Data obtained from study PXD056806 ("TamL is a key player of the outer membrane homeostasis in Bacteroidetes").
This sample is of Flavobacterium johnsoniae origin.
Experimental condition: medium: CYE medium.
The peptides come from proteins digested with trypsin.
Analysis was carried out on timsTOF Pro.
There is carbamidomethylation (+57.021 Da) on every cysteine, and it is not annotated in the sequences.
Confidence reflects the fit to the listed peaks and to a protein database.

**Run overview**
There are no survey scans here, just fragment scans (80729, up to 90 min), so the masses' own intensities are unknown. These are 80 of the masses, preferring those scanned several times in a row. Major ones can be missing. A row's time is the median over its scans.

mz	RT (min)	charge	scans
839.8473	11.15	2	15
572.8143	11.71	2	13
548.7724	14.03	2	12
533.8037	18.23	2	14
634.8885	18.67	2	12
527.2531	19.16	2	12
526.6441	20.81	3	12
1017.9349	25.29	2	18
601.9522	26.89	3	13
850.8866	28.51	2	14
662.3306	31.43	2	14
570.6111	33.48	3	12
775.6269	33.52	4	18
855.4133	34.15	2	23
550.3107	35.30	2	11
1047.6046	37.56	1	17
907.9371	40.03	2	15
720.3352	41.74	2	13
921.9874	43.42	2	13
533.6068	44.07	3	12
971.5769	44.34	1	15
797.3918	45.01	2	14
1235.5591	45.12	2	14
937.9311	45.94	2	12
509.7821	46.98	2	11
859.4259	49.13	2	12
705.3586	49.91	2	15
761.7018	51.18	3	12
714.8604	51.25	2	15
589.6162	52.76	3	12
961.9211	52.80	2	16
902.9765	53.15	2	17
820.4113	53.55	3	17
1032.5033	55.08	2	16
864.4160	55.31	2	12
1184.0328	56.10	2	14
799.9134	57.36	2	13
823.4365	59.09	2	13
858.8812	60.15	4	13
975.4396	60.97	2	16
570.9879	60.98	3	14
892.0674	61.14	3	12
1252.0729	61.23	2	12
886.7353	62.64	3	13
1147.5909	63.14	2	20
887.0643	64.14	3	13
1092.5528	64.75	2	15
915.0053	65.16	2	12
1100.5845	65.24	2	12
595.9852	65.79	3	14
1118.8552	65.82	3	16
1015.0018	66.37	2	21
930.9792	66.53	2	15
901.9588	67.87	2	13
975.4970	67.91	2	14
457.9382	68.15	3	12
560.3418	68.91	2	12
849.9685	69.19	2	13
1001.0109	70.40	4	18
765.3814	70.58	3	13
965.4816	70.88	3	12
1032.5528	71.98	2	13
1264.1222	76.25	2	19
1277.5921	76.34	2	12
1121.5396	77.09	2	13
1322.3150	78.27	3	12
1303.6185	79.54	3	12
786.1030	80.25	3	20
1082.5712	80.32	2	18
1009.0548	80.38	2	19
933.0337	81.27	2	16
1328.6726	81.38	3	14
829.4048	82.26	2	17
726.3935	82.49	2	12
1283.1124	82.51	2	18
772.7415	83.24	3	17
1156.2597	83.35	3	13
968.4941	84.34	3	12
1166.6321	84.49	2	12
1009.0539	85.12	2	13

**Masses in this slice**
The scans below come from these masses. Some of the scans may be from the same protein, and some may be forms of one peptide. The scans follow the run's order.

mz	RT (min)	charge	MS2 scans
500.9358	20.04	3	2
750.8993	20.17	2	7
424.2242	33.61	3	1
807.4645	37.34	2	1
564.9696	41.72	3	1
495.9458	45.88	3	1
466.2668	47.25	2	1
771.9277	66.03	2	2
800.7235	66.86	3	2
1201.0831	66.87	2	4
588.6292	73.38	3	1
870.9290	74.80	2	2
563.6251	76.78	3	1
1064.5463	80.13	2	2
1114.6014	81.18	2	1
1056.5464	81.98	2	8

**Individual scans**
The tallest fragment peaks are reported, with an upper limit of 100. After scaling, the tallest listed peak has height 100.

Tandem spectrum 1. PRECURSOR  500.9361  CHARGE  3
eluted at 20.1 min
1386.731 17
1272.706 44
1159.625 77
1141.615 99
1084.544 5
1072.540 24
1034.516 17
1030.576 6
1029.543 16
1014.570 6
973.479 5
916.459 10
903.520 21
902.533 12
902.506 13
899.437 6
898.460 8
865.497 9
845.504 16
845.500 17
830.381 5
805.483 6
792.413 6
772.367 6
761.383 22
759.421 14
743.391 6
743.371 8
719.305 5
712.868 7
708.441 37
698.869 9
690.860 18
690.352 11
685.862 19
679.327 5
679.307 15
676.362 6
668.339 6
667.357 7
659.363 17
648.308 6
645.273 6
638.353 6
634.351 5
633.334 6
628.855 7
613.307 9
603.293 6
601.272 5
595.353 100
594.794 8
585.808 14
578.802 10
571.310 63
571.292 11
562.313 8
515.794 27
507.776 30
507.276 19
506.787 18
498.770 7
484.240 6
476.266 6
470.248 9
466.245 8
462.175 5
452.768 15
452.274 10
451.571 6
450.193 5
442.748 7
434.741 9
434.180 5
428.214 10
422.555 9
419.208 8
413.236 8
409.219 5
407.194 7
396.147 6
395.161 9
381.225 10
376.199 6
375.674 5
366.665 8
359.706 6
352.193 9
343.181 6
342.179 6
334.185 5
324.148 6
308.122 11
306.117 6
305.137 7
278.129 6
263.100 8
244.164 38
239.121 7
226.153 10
Matched peaks:
y2 244.164
y3 381.225
y5 595.353
y6 708.441
y7 845.500
y8 902.533
y9 1030.576
y9++ 515.794
y10 1159.625
y11 1272.706
y12 1386.731
b3 342.179
y9-H2O++ 506.787
y9-NH3++ 507.276
y10-H2O 1141.615
y10-H2O++ 571.310
int GHIT 409.219
int IEQG 428.214
Candidate: NNIEQGHITLHPK, high, 99%

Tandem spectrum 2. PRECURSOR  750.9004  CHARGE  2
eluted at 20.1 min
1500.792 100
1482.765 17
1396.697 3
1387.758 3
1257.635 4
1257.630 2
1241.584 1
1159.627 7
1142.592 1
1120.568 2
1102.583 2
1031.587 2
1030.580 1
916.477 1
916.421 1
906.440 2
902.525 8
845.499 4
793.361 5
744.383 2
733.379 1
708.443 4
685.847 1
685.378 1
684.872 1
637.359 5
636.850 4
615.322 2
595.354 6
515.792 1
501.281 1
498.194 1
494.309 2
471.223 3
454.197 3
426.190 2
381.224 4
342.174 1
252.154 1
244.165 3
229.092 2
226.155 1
The same neutral mass as scan 1, at another charge and at about the same time. Recurring here: scan 1's y3, y5, y6, y7, y8, y9, y9++ and y10.
Matched peaks:
y2 244.165
y3 381.224
y4 494.309
y5 595.354
y6 708.443
y7 845.499
y8 902.525
y9 1030.580
y9++ 515.792
y10 1159.627
y11++ 636.850
b2 229.092
b3 342.174
b4 471.223
b7 793.361
b8 906.440
b10 1120.568
b11 1257.635
y2-H2O 226.155
y10-NH3 1142.592
y12-H2O++ 684.872
y12-NH3++ 685.378
b4-NH3 454.197
b10-H2O 1102.583
parent 1500.792
Candidate: NNIEQGHITLHPK, high, 99%

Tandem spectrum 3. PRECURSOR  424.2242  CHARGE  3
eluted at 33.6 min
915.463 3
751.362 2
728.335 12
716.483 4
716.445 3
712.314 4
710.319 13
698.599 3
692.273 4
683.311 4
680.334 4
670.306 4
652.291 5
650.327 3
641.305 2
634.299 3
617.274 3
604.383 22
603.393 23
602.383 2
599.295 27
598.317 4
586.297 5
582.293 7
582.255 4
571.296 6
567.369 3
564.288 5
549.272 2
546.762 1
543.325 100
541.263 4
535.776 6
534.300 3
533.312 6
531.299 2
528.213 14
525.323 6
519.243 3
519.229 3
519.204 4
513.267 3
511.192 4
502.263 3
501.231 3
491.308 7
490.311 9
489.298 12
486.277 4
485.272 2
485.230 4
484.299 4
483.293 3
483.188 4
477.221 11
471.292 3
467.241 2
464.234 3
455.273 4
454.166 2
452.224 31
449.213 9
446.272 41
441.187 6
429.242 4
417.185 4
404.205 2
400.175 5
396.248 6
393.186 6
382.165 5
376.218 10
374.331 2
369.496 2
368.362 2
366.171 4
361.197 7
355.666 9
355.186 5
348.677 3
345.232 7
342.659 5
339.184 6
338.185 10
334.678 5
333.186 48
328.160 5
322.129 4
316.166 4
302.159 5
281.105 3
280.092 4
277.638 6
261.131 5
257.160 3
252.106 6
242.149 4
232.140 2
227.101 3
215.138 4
Matched peaks:
y2 232.140
y3 333.186
y4 446.272
y5 543.325
y8++ 467.241
y9++ 535.776
b3 338.185
b4 452.224
b5 599.295
b6 728.335
y3-NH3 316.166
y4-NH3 429.242
y8-H2O 915.463
b6-H2O 710.319
b6-H2O++ 355.666
a5 571.296
int IT 215.138
int EP 227.101
Candidate: SIHNFEPITGR, high, 99%

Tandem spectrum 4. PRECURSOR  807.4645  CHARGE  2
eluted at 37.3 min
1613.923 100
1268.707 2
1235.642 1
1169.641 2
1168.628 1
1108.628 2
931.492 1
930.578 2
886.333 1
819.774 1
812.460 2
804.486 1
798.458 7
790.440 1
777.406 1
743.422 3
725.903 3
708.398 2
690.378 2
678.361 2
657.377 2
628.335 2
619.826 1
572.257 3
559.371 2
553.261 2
Matched peaks:
y5 559.371
y8 930.578
y13++ 743.422
b7 812.460
b10 1168.628
y11-NH3 1268.707
b13-NH3++ 725.903
parent-H2O++ 798.458
parent 1613.923
Candidate: KAEQNLKNELVSLK, fairly high, 90%

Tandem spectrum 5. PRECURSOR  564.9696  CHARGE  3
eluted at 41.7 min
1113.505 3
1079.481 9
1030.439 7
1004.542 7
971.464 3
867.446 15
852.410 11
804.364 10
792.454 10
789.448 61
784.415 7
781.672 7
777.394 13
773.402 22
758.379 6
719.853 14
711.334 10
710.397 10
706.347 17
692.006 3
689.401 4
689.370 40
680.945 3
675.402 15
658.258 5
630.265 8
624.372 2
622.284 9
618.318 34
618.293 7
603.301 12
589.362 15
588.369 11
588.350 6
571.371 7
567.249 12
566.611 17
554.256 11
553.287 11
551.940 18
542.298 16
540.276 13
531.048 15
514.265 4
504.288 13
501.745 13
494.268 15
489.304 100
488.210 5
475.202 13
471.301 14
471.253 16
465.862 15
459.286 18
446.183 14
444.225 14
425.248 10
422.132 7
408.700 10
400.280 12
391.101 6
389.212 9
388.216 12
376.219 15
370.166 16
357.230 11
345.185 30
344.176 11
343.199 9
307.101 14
Matched peaks:
y3 376.219
y4 489.304
y5 588.369
y6 675.402
y7 789.448
y9 1004.542
b4 471.253
b5 618.318
b6 689.370
b6++ 345.185
y4-H2O 471.301
y9-NH3++ 494.268
y11-NH3++ 603.301
b7-H2O 758.379
b8-NH3++ 444.225
int LTQ 343.199
Candidate: NKIDFASQNSVLTQK, high, 99%

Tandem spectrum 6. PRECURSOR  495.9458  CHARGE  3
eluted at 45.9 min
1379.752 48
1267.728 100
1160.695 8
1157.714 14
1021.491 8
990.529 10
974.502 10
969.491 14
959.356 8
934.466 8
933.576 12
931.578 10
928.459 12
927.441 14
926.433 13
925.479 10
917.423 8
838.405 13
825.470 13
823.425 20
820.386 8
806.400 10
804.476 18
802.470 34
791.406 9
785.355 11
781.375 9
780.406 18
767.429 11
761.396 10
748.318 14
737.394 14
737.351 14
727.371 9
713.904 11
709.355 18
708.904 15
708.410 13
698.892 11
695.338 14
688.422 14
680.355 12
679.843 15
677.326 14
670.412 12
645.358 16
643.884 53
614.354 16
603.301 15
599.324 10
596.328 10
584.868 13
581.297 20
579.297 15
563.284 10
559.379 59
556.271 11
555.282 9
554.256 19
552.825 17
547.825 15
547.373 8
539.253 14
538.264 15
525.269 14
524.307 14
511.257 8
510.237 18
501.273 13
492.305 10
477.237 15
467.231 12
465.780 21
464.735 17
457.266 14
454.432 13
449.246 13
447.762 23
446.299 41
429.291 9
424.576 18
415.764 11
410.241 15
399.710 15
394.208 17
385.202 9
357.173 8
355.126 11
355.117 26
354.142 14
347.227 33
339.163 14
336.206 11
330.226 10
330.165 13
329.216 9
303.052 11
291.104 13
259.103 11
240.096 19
Matched peaks:
y3 347.227
y4 446.299
y5 559.379
y6 688.422
y7 802.470
y8++ 465.780
b5 556.271
b7++ 399.710
b8 927.441
y3-H2O 329.216
y6-H2O 670.412
y6-NH3++ 336.206
y8-NH3++ 457.266
y11-H2O 1267.728
y12-H2O++ 698.892
b5-H2O 538.264
b5-NH3 539.253
b7-H2O 780.406
b7-NH3 781.375
int NEL-H2O 339.163
int NEL 357.173
Candidate: AEQNLKNELVSLK, high, 99%

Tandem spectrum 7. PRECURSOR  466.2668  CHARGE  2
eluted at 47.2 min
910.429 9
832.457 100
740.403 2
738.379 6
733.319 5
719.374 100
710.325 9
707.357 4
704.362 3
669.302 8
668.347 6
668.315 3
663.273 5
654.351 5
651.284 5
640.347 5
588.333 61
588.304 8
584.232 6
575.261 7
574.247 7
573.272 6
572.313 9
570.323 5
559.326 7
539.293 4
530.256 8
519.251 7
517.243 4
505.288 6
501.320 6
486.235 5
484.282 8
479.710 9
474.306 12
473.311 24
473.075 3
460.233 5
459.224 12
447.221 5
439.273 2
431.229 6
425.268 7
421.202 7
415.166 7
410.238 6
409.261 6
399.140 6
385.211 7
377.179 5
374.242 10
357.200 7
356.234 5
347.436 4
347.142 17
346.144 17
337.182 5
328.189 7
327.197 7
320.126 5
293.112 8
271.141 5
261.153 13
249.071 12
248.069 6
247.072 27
Matched peaks:
y2 261.153
y3 374.242
y4 473.311
y5 588.333
y6 719.374
y7 832.457
b4 459.224
y5-H2O 570.323
a4 431.229
int MD 247.072
int DVI 328.189
int MDV 346.144
Candidate: VLMDVINK, high, 99%

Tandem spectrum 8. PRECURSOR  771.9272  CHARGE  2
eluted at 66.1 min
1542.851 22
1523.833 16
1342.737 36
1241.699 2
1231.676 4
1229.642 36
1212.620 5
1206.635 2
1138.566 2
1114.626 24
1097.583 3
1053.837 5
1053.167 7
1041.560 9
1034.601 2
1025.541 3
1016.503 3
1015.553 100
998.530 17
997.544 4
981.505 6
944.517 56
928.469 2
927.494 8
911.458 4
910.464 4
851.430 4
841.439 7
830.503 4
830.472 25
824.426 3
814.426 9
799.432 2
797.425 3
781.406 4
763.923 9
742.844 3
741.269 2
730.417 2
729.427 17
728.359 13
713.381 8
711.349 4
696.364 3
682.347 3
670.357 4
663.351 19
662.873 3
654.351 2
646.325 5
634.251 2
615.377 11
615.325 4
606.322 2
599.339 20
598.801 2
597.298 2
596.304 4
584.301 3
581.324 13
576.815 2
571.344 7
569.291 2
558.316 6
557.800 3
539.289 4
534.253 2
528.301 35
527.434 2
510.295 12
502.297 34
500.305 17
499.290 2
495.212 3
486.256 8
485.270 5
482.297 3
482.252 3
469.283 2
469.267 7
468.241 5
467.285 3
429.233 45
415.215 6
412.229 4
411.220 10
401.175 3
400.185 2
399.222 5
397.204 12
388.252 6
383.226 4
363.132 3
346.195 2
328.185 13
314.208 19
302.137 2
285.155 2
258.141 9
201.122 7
Matched peaks:
y3 388.252
y4 502.297
y5 615.377
y6 729.427
y7 830.472
y8 944.517
y9 1015.553
y10 1114.626
y11 1229.642
y11++ 615.325
y12 1342.737
b2 201.122
b3 314.208
b4 429.233
b5 528.301
b6 599.339
b7 713.381
b8 814.426
b9 928.469
b10 1041.560
y2-NH3 258.141
y4-NH3 485.270
y8-NH3 927.494
y9-H2O 997.544
y9-NH3 998.530
y10-NH3 1097.583
y11-NH3 1212.620
y11-H2O++ 606.322
y12-H2O++ 662.873
y12-NH3++ 663.351
b4-H2O 411.220
b5-H2O 510.295
b6-H2O 581.324
b7-NH3 696.364
b9-H2O 910.464
b9-NH3 911.458
b11-NH3 1138.566
a5 500.305
a6 571.344
parent 1542.851
int VAN 285.155
int LDV 328.185
int LDVA 399.222
int DVAN 400.185
int ANTN 401.175
Candidate: SILDVANTNINLQK, high, 99%

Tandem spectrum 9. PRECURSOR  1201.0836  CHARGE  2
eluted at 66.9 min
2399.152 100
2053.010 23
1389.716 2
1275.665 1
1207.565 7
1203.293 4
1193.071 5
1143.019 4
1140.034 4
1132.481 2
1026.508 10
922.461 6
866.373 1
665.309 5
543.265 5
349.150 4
Matched peaks:
y12 1275.665
y13 1389.716
y19 2053.010
b3 349.150
Candidate: NYAPNTGFFNSANTQTN(deam)LQLGK, very low, 15%; NYAPNTGFFNSAN(deam)TQTNLQLGK, very low, 15%; NYAPNTGFFNSANTQTNLQ(deam)LGK, very low, 10%; NYAPNTGFFNSANTQ(deam)TNLQLGK, very low, 10%; none of these, low, 50%

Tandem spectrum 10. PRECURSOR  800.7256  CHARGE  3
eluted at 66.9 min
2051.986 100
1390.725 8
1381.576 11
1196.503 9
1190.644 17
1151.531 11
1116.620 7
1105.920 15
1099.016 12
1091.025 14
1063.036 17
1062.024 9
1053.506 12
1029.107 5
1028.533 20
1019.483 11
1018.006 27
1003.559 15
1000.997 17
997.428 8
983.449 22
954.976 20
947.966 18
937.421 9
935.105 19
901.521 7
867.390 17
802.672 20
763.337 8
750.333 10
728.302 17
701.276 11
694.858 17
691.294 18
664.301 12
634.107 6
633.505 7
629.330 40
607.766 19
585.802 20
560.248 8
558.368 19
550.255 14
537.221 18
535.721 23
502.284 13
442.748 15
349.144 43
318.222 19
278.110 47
Matched peaks:
y5 558.368
y8 901.521
y10 1116.620
y13++ 694.858
y19 2051.986
y20++ 1062.024
b2 278.110
b3 349.144
b5 560.248
y8-NH3++ 442.748
y11-NH3++ 585.802
y12-NH3++ 629.330
y19-NH3++ 1018.006
y20-NH3++ 1053.506
b7-NH3 701.276
b11-NH3 1196.503
b13-NH3 1381.576
Candidate: NYAPNTGFFNSANTQTNLQLGK, fairly high, 90%

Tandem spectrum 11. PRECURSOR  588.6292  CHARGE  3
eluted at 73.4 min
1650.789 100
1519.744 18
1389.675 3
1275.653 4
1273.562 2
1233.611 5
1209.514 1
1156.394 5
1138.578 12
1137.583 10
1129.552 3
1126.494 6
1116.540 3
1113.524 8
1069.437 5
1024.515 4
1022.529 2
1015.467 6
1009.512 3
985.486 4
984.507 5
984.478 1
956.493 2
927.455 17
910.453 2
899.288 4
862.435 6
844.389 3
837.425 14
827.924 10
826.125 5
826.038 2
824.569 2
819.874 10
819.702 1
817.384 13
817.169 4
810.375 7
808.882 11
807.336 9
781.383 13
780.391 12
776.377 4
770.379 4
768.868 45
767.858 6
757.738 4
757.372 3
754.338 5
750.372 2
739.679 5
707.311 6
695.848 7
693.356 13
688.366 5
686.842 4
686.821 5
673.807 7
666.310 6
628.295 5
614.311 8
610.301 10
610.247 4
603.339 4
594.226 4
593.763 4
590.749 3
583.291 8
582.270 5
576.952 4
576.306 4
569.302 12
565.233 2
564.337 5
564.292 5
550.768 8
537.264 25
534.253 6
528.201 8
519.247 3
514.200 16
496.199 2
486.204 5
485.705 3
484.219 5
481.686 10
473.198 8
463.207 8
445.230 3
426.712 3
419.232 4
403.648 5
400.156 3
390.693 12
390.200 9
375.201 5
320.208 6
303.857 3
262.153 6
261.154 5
Matched peaks:
y2 261.154
y3 390.200
y4 537.264
y6 693.356
y7 780.391
y7++ 390.693
y8 927.455
y10 1137.583
y10++ 569.302
y12 1389.675
y13++ 768.868
y14 1650.789
b3 375.201
b7 837.425
b8 984.507
b11++ 614.311
y4-H2O 519.247
y9-H2O 1022.529
y12-NH3++ 686.821
y13-NH3 1519.744
y14-NH3++ 817.384
b4-NH3 473.198
b6-NH3 707.311
a8 956.493
int NFDH 514.200
y10 M+1 1138.578
Candidate: INFDHPLFSGVFENK, high, 99%

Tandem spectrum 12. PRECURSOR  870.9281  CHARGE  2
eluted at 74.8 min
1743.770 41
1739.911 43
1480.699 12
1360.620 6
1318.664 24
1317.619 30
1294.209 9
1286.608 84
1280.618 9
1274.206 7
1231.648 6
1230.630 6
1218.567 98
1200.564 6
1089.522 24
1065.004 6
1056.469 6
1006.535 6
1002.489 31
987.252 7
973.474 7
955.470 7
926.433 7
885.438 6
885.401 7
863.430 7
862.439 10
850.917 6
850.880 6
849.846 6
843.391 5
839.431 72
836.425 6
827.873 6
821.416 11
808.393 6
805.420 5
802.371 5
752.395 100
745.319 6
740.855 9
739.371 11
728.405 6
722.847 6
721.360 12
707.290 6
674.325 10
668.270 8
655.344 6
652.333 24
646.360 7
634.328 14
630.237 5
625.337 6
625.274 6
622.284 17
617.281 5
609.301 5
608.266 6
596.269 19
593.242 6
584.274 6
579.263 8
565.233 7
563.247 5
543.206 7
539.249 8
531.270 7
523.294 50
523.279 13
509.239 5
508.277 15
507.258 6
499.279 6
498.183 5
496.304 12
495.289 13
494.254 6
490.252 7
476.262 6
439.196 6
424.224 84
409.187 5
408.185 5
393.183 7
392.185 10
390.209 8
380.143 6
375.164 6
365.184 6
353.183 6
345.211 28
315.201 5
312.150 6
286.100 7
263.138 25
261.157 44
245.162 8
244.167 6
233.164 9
Matched peaks:
y2 244.167
y3 345.211
y4 508.277
y5 655.344
y6 752.395
y7 839.431
y8 1002.489
y9 1089.522
y10 1218.567
y11 1317.619
y12 1480.699
y12++ 740.855
b2 261.157
b3 424.224
b4 523.294
b5 652.333
b6 739.371
y7-H2O 821.416
y10-H2O 1200.564
b5-H2O 634.328
b6-H2O 721.360
a2 233.164
int YV 263.138
int ESY 380.143
int PFYT 509.239
int FYVE 539.249
Candidate: LFYVESYSPFYTPK, high, 99%

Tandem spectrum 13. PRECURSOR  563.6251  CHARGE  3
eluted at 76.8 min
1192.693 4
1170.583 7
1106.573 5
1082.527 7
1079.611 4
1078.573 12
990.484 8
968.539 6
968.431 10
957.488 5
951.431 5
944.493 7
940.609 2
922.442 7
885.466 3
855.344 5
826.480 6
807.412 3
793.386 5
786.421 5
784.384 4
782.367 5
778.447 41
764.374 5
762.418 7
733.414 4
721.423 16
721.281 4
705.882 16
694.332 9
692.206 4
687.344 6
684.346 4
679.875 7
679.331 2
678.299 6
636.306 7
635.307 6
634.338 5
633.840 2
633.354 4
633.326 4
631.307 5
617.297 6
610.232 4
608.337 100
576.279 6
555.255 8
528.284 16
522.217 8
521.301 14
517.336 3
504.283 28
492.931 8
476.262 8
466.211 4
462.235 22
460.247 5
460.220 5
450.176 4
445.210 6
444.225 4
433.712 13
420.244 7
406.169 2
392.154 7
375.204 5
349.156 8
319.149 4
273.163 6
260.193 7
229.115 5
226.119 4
Matched peaks:
y2 260.193
y4 521.301
y5 608.337
y6 721.423
y7 778.447
y12++ 705.882
b5 635.307
b6 782.367
b8 968.431
y4-NH3 504.283
y10-H2O++ 576.279
y11-NH3++ 633.326
b5-H2O 617.297
int ISNF 462.235
Candidate: DYKIDFEGISNFIK, high, 99%

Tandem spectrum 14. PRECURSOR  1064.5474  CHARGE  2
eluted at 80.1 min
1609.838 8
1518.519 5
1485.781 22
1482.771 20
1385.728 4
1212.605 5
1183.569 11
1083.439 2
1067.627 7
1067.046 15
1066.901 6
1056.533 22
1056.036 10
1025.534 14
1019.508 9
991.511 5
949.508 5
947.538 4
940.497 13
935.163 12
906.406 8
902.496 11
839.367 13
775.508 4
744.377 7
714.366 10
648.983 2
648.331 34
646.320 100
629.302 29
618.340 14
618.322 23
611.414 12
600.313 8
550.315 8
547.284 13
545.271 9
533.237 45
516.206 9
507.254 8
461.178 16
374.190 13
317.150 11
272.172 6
Matched peaks:
y2 272.172
y5 611.414
y11 1385.728
y12 1482.771
y16++ 940.497
b5 533.237
b6 646.320
b5-NH3 516.206
b6-NH3 629.302
a6 618.322
parent-NH3++ 1056.036
parent-NH3++ M+1 1056.533
Candidate: TM(ox)LGNIPFEYGDYLIIPR, fairly high, 90%

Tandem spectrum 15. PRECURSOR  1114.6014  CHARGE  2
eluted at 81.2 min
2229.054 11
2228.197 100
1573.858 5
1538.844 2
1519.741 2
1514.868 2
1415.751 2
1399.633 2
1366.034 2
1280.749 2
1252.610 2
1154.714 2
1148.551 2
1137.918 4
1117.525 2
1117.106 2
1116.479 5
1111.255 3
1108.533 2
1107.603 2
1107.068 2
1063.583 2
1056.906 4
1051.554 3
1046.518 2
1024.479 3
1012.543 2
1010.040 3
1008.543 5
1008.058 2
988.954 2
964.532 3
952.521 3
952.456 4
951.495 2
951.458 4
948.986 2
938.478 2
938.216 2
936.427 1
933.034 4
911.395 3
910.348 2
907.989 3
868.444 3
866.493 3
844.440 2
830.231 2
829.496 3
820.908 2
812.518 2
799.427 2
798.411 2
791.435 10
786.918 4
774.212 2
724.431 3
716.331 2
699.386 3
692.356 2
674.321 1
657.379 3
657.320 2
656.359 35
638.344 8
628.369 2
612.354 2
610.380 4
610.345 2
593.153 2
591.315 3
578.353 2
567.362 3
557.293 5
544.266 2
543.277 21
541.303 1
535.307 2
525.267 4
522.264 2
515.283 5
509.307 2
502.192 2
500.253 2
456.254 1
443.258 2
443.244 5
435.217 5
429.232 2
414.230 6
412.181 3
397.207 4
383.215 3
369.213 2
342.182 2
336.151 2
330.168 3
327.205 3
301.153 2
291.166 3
Matched peaks:
y3 291.166
y5 435.217
y7 591.315
y8 692.356
y9 791.435
y10 951.458
y16++ 786.918
y18++ 907.989
y19++ 964.532
y20++ 1008.058
b3 301.153
b4 414.230
b5 543.277
b6 656.359
b8 866.493
y11-H2O 1046.518
b4-NH3 397.207
b5-H2O 525.267
b6-H2O 638.344
a5 515.283
a6 628.369
parent 2228.197
int SIE 330.168
int VSIE 429.232
int PLGQL 509.307
y10 M+1 952.456
Candidate: NVSIEIPLGQLICVTGVSGSGK, high, 99%

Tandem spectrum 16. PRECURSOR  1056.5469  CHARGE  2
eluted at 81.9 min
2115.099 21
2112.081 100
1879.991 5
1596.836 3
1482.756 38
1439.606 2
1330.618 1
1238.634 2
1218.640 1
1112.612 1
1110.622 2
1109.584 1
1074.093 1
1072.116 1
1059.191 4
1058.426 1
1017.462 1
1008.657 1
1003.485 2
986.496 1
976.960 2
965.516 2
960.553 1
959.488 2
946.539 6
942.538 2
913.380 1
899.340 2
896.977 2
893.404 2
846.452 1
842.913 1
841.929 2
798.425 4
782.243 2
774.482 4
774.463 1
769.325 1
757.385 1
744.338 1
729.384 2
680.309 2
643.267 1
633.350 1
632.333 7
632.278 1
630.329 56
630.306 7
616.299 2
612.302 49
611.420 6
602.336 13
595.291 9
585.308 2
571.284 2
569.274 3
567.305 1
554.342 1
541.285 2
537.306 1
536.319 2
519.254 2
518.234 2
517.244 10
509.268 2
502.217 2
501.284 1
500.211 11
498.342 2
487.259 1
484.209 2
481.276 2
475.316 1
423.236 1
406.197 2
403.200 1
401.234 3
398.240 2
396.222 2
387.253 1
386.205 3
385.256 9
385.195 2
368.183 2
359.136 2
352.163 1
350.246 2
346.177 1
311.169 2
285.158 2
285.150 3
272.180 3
Compared with scan 14, the neutral mass is about 16.00 Da lighter. Shared peaks include that scan's y5 and y12. Moved by the same mass: scan 14's b5 to 517.244, b6 to 630.329.
Matched peaks:
y3 385.256
y4 498.342
y5 611.420
y6 774.482
y8 946.539
y9 1109.584
y10 1238.634
y12 1482.756
y13++ 798.425
y16 1879.991
b3 346.177
b4 403.200
b5 517.244
b6 630.329
b9 1003.485
y14-H2O++ 846.452
b4-H2O 385.195
b5-NH3 500.211
a6 602.336
parent 2112.081
int LGNI 398.240
Candidate: TMLGNIPFEYGDYLIIPR, high, 99%

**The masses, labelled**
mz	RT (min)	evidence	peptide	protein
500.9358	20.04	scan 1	NNIEQGHITLHPK	Homogentisate 1,2-dioxygenase (A5FM05)
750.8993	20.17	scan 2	NNIEQGHITLHPK	Homogentisate 1,2-dioxygenase (A5FM05)
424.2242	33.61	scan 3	SIHNFEPITGR	Homogentisate 1,2-dioxygenase (A5FM05)
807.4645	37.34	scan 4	KAEQNLKNELVSLK	Outer membrane efflux protein (A5FBD6)
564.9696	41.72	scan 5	NKIDFASQNSVLTQK	Outer membrane efflux protein (A5FBD6)
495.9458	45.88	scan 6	AEQNLKNELVSLK	Outer membrane efflux protein (A5FBD6)
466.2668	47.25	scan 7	VLMDVINK	UvrABC system protein A (A0A1M5UK94)
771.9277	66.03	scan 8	SILDVANTNINLQK	Outer membrane efflux protein (A5FBD6)
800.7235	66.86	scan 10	NYAPNTGFFNSANTQTNLQLGK	Outer membrane efflux protein (A5FBD6)
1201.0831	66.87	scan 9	NYAPNTGFFNSANTQTN(deam)LQLGK (only a guess)	Outer membrane efflux protein (A5FBD6), if the peptide is right
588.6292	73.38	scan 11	INFDHPLFSGVFENK	Conserved hypothetical membrane protein (A5FH48)
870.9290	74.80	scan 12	LFYVESYSPFYTPK	Homogentisate 1,2-dioxygenase (A5FM05)
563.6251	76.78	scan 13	DYKIDFEGISNFIK	UvrABC system protein A (A0A1M5UK94)
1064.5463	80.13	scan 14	TM(ox)LGNIPFEYGDYLIIPR	Homogentisate 1,2-dioxygenase (A5FM05)
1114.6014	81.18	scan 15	NVSIEIPLGQLICVTGVSGSGK	UvrABC system protein A (A0A1M5UK94)
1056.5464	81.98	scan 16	TMLGNIPFEYGDYLIIPR	Homogentisate 1,2-dioxygenase (A5FM05)

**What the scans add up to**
- Scans 1, 2, 3, 12, 14 and 16: 4 peptides of Homogentisate 1,2-dioxygenase (Fjoh_0728, A5FM05). These scans cover residues 136-153, 168-181, 251-261 and 320-332 of its 385 residues.
- Scans 4, 5, 6, 8 and 10: 5 peptides of Outer membrane efflux protein (Fjoh_4485, A5FBD6). These scans cover residues 78-99, 109-123, 197-210 and 254-267 of its 417 residues. Scan 9 may belong here too.
- Scans 7, 13 and 15: 3 peptides of UvrABC system protein A (SAMN05444388_11426, A0A1M5UK94). These scans cover residues 372-385, 628-649 and 872-879 of its 943 residues.